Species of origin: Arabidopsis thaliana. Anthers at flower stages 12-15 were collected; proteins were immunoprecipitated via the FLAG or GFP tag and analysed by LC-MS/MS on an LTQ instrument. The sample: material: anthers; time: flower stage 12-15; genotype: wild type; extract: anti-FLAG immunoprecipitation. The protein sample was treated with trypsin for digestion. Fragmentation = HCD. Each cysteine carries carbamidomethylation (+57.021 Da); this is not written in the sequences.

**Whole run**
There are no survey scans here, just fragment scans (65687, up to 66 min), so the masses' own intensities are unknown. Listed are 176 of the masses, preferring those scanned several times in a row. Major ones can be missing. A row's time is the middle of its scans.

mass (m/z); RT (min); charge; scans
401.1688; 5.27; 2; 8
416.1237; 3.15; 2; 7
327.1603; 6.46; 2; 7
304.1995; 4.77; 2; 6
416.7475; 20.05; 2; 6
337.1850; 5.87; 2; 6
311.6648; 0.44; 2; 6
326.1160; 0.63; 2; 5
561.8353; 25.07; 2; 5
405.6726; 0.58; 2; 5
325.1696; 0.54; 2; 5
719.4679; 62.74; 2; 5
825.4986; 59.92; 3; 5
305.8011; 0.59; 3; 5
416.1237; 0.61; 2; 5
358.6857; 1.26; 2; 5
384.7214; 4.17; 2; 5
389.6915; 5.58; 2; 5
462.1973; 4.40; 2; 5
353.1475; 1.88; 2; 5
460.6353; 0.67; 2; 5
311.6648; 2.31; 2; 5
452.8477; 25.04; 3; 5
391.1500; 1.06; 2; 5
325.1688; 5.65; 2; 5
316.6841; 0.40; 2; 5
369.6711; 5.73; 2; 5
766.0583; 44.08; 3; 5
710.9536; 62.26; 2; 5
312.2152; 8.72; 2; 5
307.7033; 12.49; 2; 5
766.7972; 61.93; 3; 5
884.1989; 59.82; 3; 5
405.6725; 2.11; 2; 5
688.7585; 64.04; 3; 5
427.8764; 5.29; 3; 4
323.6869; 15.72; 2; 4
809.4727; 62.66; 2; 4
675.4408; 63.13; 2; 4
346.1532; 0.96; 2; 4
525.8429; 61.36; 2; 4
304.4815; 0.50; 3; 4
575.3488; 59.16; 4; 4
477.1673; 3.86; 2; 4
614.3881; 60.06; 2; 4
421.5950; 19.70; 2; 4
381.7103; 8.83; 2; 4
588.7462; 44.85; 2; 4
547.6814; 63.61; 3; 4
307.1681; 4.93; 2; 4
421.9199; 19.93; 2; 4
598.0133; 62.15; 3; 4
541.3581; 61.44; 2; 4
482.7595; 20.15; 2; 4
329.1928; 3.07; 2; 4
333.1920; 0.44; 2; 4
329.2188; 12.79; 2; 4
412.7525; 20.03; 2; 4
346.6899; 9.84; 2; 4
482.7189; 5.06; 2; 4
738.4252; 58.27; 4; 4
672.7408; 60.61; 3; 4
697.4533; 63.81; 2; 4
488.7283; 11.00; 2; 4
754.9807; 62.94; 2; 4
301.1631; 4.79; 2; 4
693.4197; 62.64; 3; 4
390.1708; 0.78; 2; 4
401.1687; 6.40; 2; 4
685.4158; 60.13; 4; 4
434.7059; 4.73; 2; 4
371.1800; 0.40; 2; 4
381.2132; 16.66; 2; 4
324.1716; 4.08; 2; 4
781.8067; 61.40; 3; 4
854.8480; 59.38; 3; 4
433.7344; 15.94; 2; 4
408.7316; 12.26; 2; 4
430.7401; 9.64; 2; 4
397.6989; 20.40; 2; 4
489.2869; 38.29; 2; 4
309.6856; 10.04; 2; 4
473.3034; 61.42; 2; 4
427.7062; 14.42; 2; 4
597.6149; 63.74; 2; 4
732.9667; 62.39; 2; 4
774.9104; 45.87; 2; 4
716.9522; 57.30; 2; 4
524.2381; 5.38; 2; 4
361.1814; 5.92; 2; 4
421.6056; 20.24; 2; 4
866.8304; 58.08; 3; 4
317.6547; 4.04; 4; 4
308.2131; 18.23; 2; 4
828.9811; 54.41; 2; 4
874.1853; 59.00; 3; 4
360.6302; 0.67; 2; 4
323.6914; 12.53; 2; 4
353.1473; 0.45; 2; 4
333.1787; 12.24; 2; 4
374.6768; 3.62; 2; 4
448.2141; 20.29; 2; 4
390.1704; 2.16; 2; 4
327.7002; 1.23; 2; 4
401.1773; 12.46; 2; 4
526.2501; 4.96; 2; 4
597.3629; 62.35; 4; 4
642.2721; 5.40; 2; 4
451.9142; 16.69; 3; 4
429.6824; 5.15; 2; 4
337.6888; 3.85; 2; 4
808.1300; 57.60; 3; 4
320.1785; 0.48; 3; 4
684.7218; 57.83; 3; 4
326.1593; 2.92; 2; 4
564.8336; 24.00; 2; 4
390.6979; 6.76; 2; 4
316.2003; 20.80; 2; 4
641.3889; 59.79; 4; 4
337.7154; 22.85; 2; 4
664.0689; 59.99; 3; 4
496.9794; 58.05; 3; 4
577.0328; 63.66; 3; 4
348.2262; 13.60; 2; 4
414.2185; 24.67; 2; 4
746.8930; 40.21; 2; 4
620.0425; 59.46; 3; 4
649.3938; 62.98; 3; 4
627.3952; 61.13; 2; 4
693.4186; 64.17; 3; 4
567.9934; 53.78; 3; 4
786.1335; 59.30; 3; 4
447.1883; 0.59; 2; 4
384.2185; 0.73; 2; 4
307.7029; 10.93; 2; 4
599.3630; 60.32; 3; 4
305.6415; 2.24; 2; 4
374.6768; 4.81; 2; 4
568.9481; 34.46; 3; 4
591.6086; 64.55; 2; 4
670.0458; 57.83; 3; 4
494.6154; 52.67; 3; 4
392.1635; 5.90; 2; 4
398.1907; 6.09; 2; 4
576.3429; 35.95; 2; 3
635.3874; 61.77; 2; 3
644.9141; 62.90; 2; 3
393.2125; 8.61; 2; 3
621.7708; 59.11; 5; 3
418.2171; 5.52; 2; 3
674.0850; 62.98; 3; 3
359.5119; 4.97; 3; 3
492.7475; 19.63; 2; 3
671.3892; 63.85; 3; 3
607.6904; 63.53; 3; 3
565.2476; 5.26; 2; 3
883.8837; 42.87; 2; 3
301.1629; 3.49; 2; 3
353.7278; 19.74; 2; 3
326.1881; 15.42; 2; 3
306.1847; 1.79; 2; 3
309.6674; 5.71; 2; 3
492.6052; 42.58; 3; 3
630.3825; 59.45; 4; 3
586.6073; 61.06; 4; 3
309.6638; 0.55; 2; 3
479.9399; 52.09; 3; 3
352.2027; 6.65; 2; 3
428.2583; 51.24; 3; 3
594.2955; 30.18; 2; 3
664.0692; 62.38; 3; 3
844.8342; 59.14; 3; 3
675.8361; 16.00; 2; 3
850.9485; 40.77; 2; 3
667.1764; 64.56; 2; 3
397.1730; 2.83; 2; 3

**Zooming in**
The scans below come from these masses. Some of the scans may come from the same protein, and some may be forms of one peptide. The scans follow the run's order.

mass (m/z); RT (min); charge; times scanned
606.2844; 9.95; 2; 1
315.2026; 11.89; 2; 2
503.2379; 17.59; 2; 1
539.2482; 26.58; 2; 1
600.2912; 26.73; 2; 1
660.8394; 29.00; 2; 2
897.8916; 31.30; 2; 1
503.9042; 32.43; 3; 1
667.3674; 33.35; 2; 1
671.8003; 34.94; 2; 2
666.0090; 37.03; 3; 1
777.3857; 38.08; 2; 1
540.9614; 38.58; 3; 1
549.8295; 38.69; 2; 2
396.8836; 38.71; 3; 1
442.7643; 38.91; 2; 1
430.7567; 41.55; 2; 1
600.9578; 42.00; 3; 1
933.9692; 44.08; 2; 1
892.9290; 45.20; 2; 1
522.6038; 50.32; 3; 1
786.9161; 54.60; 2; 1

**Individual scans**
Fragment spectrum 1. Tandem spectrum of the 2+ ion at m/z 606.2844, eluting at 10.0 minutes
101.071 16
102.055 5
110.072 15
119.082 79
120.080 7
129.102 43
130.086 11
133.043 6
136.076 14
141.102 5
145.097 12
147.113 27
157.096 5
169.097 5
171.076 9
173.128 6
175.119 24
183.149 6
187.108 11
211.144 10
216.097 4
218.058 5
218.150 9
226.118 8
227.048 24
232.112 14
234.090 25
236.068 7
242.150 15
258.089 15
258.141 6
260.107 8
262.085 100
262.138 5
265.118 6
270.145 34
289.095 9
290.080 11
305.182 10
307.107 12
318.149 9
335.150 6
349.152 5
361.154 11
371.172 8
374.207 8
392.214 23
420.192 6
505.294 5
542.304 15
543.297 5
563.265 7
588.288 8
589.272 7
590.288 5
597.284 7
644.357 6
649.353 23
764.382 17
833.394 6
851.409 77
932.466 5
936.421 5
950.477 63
Peak identities:
mz,ion
129.10,y1-H2O
130.09,y1-NH3
133.04,immonium C(cam)
147.11,y1
169.10,internal-VS-H2O
187.11,internal-VS
218.15,y2
232.11,internal-CV-CO
234.09,a2
260.11,internal-CV
262.09,b2
305.18,y3
361.15,b3
374.21,y4-H2O
392.21,y4
505.29,y5
649.35,y7
764.38,y8
833.39,y9-H2O
851.41,y9
932.47,y10-H2O
950.48,y10
Peptide: TCVSDGSISSAK
Posterior probability: 0.99
Source protein: Probable histone-arginine methyltransferase 1.4 (PRMT14, A3KPF2)

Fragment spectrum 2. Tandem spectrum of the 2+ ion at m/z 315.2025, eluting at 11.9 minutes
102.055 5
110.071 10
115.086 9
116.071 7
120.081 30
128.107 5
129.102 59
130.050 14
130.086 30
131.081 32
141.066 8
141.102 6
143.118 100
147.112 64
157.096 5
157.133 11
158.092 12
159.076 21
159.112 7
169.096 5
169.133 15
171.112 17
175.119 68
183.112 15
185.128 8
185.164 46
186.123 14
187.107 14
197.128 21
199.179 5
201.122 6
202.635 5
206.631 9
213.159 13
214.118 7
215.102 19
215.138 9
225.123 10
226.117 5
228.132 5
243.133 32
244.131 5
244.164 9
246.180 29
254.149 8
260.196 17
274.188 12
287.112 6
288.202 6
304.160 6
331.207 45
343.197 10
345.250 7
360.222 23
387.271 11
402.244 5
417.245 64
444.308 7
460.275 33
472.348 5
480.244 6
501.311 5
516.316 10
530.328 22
Peak identities: -
Peptide: not identified

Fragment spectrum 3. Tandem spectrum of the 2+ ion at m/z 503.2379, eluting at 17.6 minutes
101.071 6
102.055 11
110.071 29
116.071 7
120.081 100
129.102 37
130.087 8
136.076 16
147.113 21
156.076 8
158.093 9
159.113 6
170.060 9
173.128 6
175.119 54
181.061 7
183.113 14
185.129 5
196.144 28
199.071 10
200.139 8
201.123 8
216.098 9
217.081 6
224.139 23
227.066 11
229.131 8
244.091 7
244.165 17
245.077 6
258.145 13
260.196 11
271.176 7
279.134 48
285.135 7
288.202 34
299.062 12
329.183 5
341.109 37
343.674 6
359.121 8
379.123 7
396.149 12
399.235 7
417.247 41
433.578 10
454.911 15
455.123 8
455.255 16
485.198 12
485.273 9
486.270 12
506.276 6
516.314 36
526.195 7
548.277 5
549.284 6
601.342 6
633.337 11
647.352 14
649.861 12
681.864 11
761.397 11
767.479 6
Peak identities:
mz,ion
102.06,a1
158.09,y1-NH3
175.12,y1
217.08,a2
227.07,b2-H2O
245.08,b2
271.18,y2-NH3
288.20,y2
341.11,b3-H2O
359.12,b3
399.24,y3-H2O
417.25,y3
516.31,y4
647.35,y5
761.40,y6
Peptide: EDNMVEIR
Posterior probability: 0.99
Source protein: Importin subunit alpha-2 (IMPA2, F4JL11) (or a close relative)

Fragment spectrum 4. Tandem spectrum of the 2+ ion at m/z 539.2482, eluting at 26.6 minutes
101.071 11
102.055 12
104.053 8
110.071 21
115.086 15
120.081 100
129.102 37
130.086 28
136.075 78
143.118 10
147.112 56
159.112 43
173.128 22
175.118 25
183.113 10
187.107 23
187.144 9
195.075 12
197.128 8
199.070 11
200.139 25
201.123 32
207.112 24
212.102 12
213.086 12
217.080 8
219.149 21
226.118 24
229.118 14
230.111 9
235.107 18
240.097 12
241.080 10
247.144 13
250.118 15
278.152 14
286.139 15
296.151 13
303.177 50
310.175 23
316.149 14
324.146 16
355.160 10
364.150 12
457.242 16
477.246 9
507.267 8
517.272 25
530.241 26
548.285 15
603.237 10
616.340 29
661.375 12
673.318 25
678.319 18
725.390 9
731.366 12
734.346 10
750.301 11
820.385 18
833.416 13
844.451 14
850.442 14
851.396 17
Peak identities:
mz,ion
101.07,a1
102.06,immonium E
120.08,immonium F
129.10,y1-H2O
130.09,y1-NH3
136.08,immonium Y
147.11,y1
230.11,a2
240.10,b2-H2O
241.08,b2-NH3
310.18,y2
364.15,internal-EFS
457.24,y3
530.24,parent-H2O++
603.24,b5-H2O
673.32,y5
750.30,b6-H2O
820.39,y6
Peptide: QEFSEFYK
Posterior probability: 0.99
Source protein: 26S proteasome non-ATPase regulatory subunit 13 homolog B (RPN9B, Q8GYA6)

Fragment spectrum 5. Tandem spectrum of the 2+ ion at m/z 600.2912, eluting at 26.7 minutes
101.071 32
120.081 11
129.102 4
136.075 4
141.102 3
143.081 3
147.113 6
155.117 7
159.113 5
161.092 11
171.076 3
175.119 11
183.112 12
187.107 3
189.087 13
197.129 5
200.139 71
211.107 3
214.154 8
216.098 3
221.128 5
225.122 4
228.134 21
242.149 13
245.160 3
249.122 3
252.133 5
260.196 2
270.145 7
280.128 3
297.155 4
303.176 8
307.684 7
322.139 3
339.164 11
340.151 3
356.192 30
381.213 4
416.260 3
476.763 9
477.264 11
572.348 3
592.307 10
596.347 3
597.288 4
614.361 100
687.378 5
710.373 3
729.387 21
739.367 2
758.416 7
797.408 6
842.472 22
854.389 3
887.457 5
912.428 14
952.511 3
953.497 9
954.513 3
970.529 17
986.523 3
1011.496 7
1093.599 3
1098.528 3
Peak identities:
mz,ion
120.08,immonium F
129.10,y1-H2O
147.11,y1
161.09,a2
171.08,b2-H2O
189.09,b2
270.15,b3-H2O
381.21,y3
597.29,y5
710.37,y6
797.41,y7
912.43,y8
1011.50,y9
1098.53,y10
Peptide: TSVDSLSESFK
Posterior probability: 0.90
Source protein: 26S proteasome non-ATPase regulatory subunit 13 homolog B (RPN9B, Q8GYA6)

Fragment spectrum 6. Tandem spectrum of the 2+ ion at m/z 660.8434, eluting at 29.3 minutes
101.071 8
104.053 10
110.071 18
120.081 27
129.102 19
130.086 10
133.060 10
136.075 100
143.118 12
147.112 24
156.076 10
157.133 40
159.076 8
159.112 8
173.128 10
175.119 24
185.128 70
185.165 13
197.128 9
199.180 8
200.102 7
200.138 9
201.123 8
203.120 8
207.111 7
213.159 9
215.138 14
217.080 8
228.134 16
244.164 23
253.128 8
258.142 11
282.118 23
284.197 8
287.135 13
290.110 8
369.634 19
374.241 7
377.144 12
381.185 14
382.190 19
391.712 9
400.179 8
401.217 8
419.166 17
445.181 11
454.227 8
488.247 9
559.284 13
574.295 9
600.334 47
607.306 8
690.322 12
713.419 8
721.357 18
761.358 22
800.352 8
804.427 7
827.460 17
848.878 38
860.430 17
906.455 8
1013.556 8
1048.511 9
Peak identities:
mz,ion
101.07,immonium Q
129.10,y1-H2O
130.09,y1-NH3
136.08,immonium Y
147.11,y1
258.14,y2-NH3
290.11,b3-H2O
374.24,y3
377.14,b4-H2O
454.23,internal-NIPE
600.33,y5
713.42,y6
721.36,b7
827.46,y7
1013.56,y9
Peptide: GSYSVNIPEVQK
Posterior probability: 0.99
Source protein: Endoglucanase 10 (At1g75680, Q8LCP6)

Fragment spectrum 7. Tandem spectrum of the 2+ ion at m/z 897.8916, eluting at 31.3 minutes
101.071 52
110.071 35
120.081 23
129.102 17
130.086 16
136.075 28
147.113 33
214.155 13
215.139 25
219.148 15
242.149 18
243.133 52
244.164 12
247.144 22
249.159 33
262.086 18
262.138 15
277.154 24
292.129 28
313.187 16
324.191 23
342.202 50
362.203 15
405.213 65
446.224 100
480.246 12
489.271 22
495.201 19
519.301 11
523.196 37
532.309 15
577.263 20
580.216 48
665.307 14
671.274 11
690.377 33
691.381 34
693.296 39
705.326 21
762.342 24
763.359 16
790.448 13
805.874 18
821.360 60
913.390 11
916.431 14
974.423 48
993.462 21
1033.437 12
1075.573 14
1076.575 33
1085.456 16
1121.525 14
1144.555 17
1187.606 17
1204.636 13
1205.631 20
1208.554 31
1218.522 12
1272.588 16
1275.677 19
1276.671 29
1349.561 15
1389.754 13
Peak identities: -
Peptide: no peptide assigned
Seems to contain ions of: LYQLAQGGTAVGTGLNTK/2 at m/z 896.49, with y1 147.11, b2 277.15, y3 362.20, b3 405.21, y5 532.31, y7 690.38, y12 1075.57

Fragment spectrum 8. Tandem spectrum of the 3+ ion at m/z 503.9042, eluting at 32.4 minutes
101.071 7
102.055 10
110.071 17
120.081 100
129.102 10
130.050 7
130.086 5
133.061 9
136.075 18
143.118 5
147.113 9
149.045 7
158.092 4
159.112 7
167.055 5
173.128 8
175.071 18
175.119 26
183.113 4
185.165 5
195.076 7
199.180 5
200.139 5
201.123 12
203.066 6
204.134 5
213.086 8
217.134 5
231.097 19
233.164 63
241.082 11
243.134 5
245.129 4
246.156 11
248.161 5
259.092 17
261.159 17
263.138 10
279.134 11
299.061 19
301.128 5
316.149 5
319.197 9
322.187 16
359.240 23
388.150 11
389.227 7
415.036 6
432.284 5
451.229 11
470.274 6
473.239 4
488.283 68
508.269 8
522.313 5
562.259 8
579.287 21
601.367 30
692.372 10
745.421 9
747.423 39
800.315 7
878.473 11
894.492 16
Peak identities:
mz,ion
101.07,immonium Q
102.06,immonium E
110.07,immonium H
120.08,immonium F
136.08,immonium Y
158.09,y1-NH3
175.07,a2
175.12,y1
203.07,b2
322.19,y2
451.23,y3
508.27,y8++
562.26,y4-NH3
579.29,y4
692.37,y5
800.32,b7-H2O
878.47,y7
Peptide: DSEYHSVIQEFR
Posterior probability: 0.99
Source protein: Vacuolar sorting protein 18 (VPS18, F4IDS7)
Looks chimeric with: IFSDIIATK/2 at m/z 504.29, with y1 147.11, y2 248.16, b2 261.16, y3 319.20, y4 432.28, y7 747.42, y8 894.49

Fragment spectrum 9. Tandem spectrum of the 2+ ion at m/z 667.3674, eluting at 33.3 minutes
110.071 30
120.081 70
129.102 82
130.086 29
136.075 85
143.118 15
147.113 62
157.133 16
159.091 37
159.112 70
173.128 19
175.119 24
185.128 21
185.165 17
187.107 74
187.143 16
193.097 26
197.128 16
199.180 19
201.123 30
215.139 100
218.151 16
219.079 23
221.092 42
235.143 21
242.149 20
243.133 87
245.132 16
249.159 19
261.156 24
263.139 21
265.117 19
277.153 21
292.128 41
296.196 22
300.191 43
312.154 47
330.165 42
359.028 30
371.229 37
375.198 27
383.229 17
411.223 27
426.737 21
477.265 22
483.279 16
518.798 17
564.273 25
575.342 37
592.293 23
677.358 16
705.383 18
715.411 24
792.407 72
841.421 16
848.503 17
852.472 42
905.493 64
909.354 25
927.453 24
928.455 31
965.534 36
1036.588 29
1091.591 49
Peak identities:
mz,ion
129.10,y1-H2O
130.09,y1-NH3
147.11,y1
201.12,y2-NH3
215.14,a2
218.15,y2
243.13,b2
300.19,internal-SVL
312.15,b3-H2O
330.17,b3
411.22,b4-H2O
477.27,y5
592.29,y6
705.38,y7
792.41,y8
905.49,y9
1091.59,y11
Peptide: LESVLSLDSTAAK
Posterior probability: 0.99
Source protein: Probable alpha,alpha-trehalose-phosphate synthase [UDP-forming] 8 (TPS8, Q0WUI9)

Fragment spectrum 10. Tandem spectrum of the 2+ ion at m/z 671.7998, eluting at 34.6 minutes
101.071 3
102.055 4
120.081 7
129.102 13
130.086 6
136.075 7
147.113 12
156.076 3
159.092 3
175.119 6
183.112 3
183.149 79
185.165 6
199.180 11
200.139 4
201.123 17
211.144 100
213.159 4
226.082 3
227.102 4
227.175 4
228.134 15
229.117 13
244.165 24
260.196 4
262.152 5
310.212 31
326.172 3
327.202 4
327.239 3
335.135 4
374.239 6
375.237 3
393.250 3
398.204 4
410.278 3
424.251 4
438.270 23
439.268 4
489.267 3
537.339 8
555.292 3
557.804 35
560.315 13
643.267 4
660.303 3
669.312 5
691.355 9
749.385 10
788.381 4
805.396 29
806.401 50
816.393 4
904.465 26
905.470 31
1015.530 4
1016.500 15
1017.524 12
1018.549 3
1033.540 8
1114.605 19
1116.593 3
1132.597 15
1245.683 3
Peak identities:
mz,ion
102.06,a1
120.08,immonium F
129.10,y1-H2O
130.09,y1-NH3
136.08,immonium Y
147.11,y1
226.08,b2-H2O
244.17,y2
669.31,y5
816.39,y6
Peptide: ENGPEFFYDPK
Posterior probability: 0.90
Source protein: Vacuolar sorting protein 18 (VPS18, F4IDS7)

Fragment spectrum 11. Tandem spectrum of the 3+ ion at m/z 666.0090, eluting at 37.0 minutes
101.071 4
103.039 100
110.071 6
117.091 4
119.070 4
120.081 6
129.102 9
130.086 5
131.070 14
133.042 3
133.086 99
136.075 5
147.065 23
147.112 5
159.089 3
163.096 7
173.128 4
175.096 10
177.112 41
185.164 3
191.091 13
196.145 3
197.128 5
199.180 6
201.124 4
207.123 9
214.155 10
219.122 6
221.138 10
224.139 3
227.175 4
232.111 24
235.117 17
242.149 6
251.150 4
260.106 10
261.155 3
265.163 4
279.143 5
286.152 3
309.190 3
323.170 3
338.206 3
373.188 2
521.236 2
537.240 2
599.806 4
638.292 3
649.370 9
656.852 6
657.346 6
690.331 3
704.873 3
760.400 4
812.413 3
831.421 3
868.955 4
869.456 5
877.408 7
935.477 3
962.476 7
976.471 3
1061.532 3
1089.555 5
Peak identities:
mz,ion
101.07,immonium Q
110.07,immonium H
133.04,a1
232.11,a2
260.11,b2
373.19,b3
599.81,y11++
704.87,y13++
760.40,y7
812.41,y15++
831.42,y8
868.96,y16++
869.46,y16++ iso1
935.48,b8
962.48,y9
1061.53,y10
Peptide: CVLSQPIHVMAGQEITGR
Posterior probability: 0.90
Source protein: Probable histone-arginine methyltransferase 1.4 (PRMT14, A3KPF2)
Looks chimeric with: QILVDLQMENK/2 at m/z 665.86, with y1 147.11, b2 242.15, y2 261.16, y4 521.24, y7 877.41, y8 976.47, y9 1089.56

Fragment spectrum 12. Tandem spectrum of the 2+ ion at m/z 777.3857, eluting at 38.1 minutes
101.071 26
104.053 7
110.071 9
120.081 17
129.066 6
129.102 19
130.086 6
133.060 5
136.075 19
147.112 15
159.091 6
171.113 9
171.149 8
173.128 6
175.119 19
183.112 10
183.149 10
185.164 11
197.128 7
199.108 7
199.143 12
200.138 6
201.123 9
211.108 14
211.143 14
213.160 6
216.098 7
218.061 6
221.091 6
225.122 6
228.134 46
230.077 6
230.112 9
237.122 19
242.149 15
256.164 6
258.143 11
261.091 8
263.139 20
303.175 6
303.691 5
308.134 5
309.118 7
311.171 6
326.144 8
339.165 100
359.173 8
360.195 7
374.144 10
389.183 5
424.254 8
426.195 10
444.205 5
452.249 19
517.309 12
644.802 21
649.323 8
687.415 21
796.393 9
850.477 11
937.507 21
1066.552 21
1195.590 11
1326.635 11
Peak identities:
mz,ion
101.07,immonium Q
104.05,immonium M
136.08,immonium Y
175.12,y1
200.14,a2
211.11,b2-NH3
228.13,b2
303.18,y2
359.17,b3
517.31,y4
687.42,y6
850.48,y7
937.51,y8
1066.55,y9
1195.59,y10
1326.64,y11
Peptide: LNMEESYGLTLQR
Posterior probability: 0.99
Source protein: Flavonoid 3'-monooxygenase (CYP75B1, Q9SD85)

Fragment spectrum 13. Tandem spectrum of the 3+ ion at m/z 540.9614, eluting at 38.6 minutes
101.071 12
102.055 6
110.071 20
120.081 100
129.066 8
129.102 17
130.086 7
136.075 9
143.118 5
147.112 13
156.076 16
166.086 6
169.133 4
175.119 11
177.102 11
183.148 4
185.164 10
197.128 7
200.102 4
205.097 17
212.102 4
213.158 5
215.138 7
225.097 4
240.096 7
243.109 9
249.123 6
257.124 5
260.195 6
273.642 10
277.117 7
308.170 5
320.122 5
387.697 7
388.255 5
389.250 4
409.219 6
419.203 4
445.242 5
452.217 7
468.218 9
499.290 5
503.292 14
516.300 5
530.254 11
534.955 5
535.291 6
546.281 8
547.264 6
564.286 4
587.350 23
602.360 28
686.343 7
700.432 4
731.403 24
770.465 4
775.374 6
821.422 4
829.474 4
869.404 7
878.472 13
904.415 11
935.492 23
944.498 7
Peak identities:
mz,ion
101.07,a1
102.06,immonium E
110.07,immonium H
129.10,y1-H2O
130.09,y1-NH3
147.11,y1
240.10,b2-NH3
257.12,b2
260.20,y2
273.64,b5-H2O++
308.17,internal-GIH
387.70,b7-H2O++
388.26,y3
409.22,b4-H2O
452.22,b8-H2O++
499.29,y4-NH3
534.96,parent-H2O+++
535.29,parent-H2O+++ iso1
546.28,b5-H2O
547.26,b5-NH3
564.29,b5
587.35,y5
700.43,y6
775.37,b7-NH3
829.47,y7
904.42,b8-NH3
944.50,y8
Peptide: QQGIHIDEIAQQLK
Posterior probability: 0.99
Source protein: Replication protein A 32 kDa subunit A (RPA2A, Q9ZQ19)

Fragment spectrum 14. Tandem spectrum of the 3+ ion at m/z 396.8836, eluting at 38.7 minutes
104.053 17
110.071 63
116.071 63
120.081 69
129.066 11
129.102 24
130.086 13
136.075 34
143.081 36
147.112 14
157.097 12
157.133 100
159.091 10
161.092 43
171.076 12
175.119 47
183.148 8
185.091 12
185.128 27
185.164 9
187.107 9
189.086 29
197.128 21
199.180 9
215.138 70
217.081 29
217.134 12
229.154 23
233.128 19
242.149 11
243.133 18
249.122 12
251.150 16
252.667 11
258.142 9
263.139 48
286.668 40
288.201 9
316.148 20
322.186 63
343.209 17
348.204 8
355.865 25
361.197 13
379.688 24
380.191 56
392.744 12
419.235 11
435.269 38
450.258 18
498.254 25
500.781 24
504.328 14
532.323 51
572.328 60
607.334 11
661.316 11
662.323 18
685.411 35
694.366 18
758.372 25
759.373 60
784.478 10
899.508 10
Peak identities:
mz,ion
110.07,immonium H
120.08,immonium F
161.09,a2
171.08,b2-H2O
175.12,y1
189.09,b2
286.67,y4++
316.15,internal-TDV
322.19,y2
343.21,y5++
392.74,y6++
435.27,y3
450.26,y7++
500.78,y8++
572.33,y4
685.41,y5
784.48,y6
899.51,y7
Peptide: STTDVLHIFR
Posterior probability: 0.99
Source protein: non-specific serine/threonine protein kinase (At5g08160, A0A178UQ32)

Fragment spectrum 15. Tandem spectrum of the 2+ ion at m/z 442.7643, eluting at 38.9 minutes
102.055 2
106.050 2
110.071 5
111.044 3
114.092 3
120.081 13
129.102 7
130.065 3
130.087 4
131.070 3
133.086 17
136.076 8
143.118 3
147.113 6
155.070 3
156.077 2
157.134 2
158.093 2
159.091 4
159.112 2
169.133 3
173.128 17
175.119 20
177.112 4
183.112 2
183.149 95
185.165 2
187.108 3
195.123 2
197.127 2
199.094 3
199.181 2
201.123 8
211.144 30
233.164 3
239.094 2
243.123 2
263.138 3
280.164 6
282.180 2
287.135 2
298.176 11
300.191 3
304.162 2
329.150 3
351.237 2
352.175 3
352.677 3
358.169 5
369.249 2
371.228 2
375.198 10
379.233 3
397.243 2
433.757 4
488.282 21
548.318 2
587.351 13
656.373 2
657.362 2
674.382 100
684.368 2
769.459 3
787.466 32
Peak identities:
mz,ion
102.06,immonium E
158.09,y1-NH3
159.11,internal-SV-CO
173.13,internal-LS-CO
175.12,y1
183.11,internal-LS-H2O
183.15,a2
187.11,internal-SV
201.12,internal-LS
211.14,b2
280.16,b3-H2O
282.18,internal-LSV-H2O
287.14,y2-NH3
298.18,b3
300.19,internal-LSV
304.16,y2
358.17,y3-NH3
369.25,a4
371.23,internal-SVIA
375.20,y3
379.23,b4-H2O
397.24,b4
433.76,parent-H2O++
488.28,y4
587.35,y5
656.37,y6-H2O
657.36,y6-NH3
674.38,y6
769.46,y7-H2O
787.47,y7
Peptide: PLSVIAER
Posterior probability: 0.99
Source protein: 26S proteasome non-ATPase regulatory subunit 13 homolog B (RPN9B, Q8GYA6)

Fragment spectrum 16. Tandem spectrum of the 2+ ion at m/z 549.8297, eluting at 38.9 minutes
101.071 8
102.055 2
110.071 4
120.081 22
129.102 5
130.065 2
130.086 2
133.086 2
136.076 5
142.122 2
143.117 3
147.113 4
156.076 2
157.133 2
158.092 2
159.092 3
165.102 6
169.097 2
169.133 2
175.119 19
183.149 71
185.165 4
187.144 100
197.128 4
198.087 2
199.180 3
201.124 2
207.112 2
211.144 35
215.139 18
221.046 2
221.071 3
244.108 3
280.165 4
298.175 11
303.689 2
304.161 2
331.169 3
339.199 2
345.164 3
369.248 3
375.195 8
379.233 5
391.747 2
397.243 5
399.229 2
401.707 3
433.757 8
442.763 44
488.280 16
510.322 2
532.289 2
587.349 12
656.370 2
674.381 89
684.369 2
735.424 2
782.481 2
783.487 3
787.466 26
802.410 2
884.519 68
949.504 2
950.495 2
Relative to scan 15, the neutral mass is about 214.13 Da heavier. The peaks in common include that scan's y1, y2, y3, y4, y5, y6 and y7.
Peak identities:
mz,ion
102.06,immonium E
158.09,y1-NH3
175.12,y1
183.15,internal-IP-CO
187.14,a2
197.13,b2-H2O
201.12,internal-LS
211.14,internal-IP
215.14,b2
280.17,internal-PLS-H2O
298.18,internal-PLS
304.16,y2
375.20,y3
397.24,internal-PLSV
433.76,y8-H2O++
442.76,y8++
488.28,y4
587.35,y5
656.37,y6-H2O
674.38,y6
787.47,y7
884.52,y8
Peptide: TIPLSVIAER
Posterior probability: 0.99
Source protein: 26S proteasome non-ATPase regulatory subunit 13 homolog B (RPN9B, Q8GYA6)

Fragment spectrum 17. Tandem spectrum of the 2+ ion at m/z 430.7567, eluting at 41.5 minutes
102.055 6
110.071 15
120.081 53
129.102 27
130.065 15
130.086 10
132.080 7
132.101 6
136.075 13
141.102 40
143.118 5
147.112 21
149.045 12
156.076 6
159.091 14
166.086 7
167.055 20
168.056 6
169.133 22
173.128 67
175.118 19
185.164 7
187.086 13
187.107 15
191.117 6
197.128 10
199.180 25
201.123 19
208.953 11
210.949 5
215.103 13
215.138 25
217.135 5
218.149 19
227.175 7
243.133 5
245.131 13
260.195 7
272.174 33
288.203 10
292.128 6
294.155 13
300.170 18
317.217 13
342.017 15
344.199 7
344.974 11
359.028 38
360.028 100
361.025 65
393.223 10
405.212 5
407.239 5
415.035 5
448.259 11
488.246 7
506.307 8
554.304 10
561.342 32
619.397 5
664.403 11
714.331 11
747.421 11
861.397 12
Peak identities:
mz,ion
129.10,y1-H2O
130.09,y1-NH3
147.11,y1
159.09,immonium W
201.12,y2-NH3
218.15,y2
272.17,a2
300.17,b2
317.22,y3
448.26,y4
561.34,y5
747.42,y6
Peptide: LWLMVAK
Posterior probability: 0.99
Source protein: Vacuolar sorting protein 18 (VPS18, F4IDS7)

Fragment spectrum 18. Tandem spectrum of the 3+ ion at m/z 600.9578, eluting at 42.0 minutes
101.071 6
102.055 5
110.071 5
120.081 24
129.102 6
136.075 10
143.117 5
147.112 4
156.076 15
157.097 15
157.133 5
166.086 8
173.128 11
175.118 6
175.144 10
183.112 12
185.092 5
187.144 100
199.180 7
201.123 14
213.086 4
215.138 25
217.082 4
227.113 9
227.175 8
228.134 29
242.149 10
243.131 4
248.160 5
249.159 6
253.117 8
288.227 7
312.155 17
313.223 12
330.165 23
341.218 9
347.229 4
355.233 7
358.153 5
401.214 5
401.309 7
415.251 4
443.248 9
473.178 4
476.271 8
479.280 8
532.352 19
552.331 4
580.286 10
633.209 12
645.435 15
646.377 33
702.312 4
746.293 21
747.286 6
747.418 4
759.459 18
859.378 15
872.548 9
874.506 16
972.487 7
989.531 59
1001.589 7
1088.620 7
Peak identities:
mz,ion
101.07,immonium Q
102.06,immonium E
120.08,immonium F
175.12,y1
185.09,a2
213.09,b2
401.21,y3
479.28,y8++
747.42,y6
Peptide: DPDQWSDPLAFKPER
Posterior probability: 0.90
Source protein: Flavonoid 3'-monooxygenase (CYP75B1, Q9SD85)

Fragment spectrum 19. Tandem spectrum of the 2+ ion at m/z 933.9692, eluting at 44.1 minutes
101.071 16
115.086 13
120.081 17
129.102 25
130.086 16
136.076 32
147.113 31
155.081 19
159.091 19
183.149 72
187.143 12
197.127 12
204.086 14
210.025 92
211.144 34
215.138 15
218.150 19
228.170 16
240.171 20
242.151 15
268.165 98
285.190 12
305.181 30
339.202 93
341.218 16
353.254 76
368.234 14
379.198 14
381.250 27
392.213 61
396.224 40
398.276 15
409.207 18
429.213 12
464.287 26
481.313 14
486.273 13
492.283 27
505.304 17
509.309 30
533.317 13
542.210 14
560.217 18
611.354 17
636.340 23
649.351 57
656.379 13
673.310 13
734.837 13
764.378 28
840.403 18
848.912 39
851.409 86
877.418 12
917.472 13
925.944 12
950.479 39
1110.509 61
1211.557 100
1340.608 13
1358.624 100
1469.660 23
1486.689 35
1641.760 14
Relative to scan 1, the neutral mass is about 655.37 Da heavier. Recurring here: that scan's y1, y2, y3, y4, y7, y8, y9 and y10.
Peak identities:
mz,ion
101.07,immonium Q
120.08,immonium F
129.10,y1-H2O
130.09,y1-NH3
147.11,y1
155.08,internal-GP
183.15,internal-PL-CO
211.14,internal-PL
218.15,y2
240.17,a3
242.15,internal-LQ
268.17,b3
305.18,y3
339.20,internal-PLQ
353.25,a4
381.25,b4
392.21,y4
396.22,internal-GPLQ
481.31,a5
486.27,internal-PLQF
492.28,b5-NH3
509.31,b5
649.35,y7
656.38,b6
734.84,y14-H2O++
764.38,y8
840.40,y16-NH3++
848.91,y16++
851.41,y9
877.42,y17++
950.48,y10
1110.51,y11
1211.56,y12
1340.61,y13-H2O
1358.62,y13
1469.66,y14-NH3
1486.69,y14
Peptide: LGPLQFTCVSDGSISSAK
Posterior probability: 0.99
Source protein: Probable histone-arginine methyltransferase 1.4 (PRMT14, A3KPF2)

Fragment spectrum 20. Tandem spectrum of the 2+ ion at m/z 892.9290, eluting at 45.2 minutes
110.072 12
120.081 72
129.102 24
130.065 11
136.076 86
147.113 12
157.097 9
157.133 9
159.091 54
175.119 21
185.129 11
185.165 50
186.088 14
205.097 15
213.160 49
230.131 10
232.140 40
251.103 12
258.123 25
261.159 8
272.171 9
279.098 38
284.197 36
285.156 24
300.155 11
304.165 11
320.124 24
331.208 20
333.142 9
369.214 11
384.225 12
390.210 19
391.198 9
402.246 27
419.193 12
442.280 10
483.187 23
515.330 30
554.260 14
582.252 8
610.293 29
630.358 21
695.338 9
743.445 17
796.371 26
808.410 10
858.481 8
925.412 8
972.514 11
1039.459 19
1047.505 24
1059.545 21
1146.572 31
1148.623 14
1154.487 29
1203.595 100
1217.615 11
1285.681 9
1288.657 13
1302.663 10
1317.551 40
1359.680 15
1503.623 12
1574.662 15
Peak identities:
mz,ion
120.08,immonium F
129.10,internal-GV-CO
136.08,immonium Y
157.10,internal-GV
157.13,internal-LA-CO
175.12,y1
185.13,internal-LA
205.10,internal-FG
232.14,y2
251.10,a2
279.10,b2
300.16,internal-DLA
304.17,internal-FGV
320.12,internal-DFG
331.21,y3
402.25,y4
419.19,internal-DFGV
483.19,b4
515.33,y5
554.26,a5
582.25,b5
630.36,y6
743.45,y7
972.51,y9
1059.55,y10
1146.57,y11
1203.60,y12
1302.66,y13
1359.68,y14
Peptide: YDFGVGSSNDIDLAVGR
Posterior probability: 0.99
Source protein: Vacuolar sorting protein 18 (VPS18, F4IDS7)
Looks chimeric with: VIAWYDNEWGYSQR/2 at m/z 893.91, with b2 213.16, b3 284.20, y3 390.21, y5 610.29, y6 796.37, y7 925.41, y8 1039.46, y9 1154.49, y10 1317.55, y11 1503.62, y12 1574.66

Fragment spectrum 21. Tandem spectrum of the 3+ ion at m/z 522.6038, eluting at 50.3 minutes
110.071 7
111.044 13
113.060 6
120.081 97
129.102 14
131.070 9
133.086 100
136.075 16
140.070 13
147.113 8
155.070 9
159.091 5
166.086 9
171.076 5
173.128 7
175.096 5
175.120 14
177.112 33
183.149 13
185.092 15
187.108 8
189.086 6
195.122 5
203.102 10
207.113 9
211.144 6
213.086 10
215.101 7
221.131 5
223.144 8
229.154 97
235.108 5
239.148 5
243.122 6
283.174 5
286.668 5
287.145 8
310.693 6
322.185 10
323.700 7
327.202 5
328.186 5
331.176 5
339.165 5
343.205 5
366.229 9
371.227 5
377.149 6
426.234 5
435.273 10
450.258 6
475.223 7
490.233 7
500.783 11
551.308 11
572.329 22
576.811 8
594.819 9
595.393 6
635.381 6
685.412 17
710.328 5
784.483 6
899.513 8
Relative to scan 14, the neutral mass is about 377.16 Da heavier. The peaks in common include that scan's y4, y4++, y5, y5++, y6, y7, y7++ and y8++.
Peak identities:
mz,ion
110.07,immonium H
120.08,immonium F
175.12,y1
203.10,a2
213.09,b2-H2O
286.67,y4++
322.19,y2
328.19,internal-DVL
343.21,y5++
435.27,y3
450.26,y7++
500.78,y8++
551.31,y9++
572.33,y4
594.82,y10++
685.41,y5
784.48,y6
899.51,y7
Peptide: ETFSTTDVLHIFR
Posterior probability: 0.99
Source protein: non-specific serine/threonine protein kinase (At5g08160, A0A178UQ32)

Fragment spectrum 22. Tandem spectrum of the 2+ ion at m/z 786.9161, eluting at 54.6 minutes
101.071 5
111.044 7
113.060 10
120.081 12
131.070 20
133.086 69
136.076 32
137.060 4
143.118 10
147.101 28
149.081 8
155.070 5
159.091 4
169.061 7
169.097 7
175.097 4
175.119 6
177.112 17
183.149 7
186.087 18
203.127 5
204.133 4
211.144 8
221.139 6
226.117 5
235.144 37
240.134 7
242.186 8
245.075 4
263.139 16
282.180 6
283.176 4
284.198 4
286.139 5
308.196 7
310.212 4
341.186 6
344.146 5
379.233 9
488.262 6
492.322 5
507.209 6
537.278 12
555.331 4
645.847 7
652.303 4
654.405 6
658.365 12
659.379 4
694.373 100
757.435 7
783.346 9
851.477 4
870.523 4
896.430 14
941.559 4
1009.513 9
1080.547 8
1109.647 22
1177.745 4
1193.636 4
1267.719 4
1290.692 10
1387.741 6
Peak identities:
mz,ion
101.07,immonium Q
120.08,immonium F
169.06,b2-NH3
175.12,y1
186.09,b2
282.18,internal-PLA
308.20,internal-PPL
379.23,internal-PPLA
492.32,internal-PPLAI
537.28,y5
645.85,y12++
652.30,y6
694.37,y13++
783.35,y7
896.43,y8
1009.51,y9
1080.55,y10
1193.64,y11
1290.69,y12
1387.74,y13
Peptide: GQPPLAILMDFGSAR
Posterior probability: 0.99
Source protein: non-specific serine/threonine protein kinase (At5g08160, A0A178UQ32)

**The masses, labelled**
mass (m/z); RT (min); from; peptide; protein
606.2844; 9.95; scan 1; TCVSDGSISSAK; PRMT14
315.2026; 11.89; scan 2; not assigned; -
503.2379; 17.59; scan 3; EDNMVEIR; IMPA2 (or a close relative)
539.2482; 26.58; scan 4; QEFSEFYK; RPN9B
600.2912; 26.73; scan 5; TSVDSLSESFK; RPN9B
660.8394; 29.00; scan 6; GSYSVNIPEVQK; At1g75680
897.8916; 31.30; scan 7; not assigned; -
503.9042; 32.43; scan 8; DSEYHSVIQEFR; VPS18
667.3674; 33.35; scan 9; LESVLSLDSTAAK; TPS8
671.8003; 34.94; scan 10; ENGPEFFYDPK; VPS18
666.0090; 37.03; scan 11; CVLSQPIHVMAGQEITGR; PRMT14
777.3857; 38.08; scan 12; LNMEESYGLTLQR; CYP75B1
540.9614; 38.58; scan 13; QQGIHIDEIAQQLK; RPA2A
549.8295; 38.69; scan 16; TIPLSVIAER; RPN9B
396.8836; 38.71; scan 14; STTDVLHIFR; non-specific serine/threonine protein kinase (A0A178UQ32)
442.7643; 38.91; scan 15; PLSVIAER; RPN9B
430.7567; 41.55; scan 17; LWLMVAK; VPS18
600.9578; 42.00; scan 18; DPDQWSDPLAFKPER; CYP75B1
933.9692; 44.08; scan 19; LGPLQFTCVSDGSISSAK; PRMT14
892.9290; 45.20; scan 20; YDFGVGSSNDIDLAVGR; VPS18
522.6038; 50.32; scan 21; ETFSTTDVLHIFR; non-specific serine/threonine protein kinase (A0A178UQ32)
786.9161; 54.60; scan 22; GQPPLAILMDFGSAR; non-specific serine/threonine protein kinase (A0A178UQ32)

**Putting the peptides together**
- Scans 1, 11 and 19: 3 peptides of Probable histone-arginine methyltransferase 1.4 (PRMT14, A3KPF2). These scans cover residues 68-85 and 424-441 of its 528 residues.
- Scans 4, 5, 15 and 16: 4 peptides of 26S proteasome non-ATPase regulatory subunit 13 homolog B (RPN9B, Q8GYA6). These scans cover residues 172-179, 188-198 and 299-308 of its 386 residues.
- Scans 8, 10, 17 and 20: 4 peptides of Vacuolar sorting protein 18 (VPS18, F4IDS7). These scans cover residues 46-62, 488-499, 665-675 and 732-738 of its 988 residues.
- Scans 12 and 18: 2 peptides of Flavonoid 3'-monooxygenase (CYP75B1, Q9SD85). These scans cover residues 402-416 and 479-491 of its 513 residues.
- Scans 14, 21 and 22: 3 peptides of non-specific serine/threonine protein kinase (At5g08160, A0A178UQ32). These scans cover residues 155-167 and 200-214 of its 347 residues.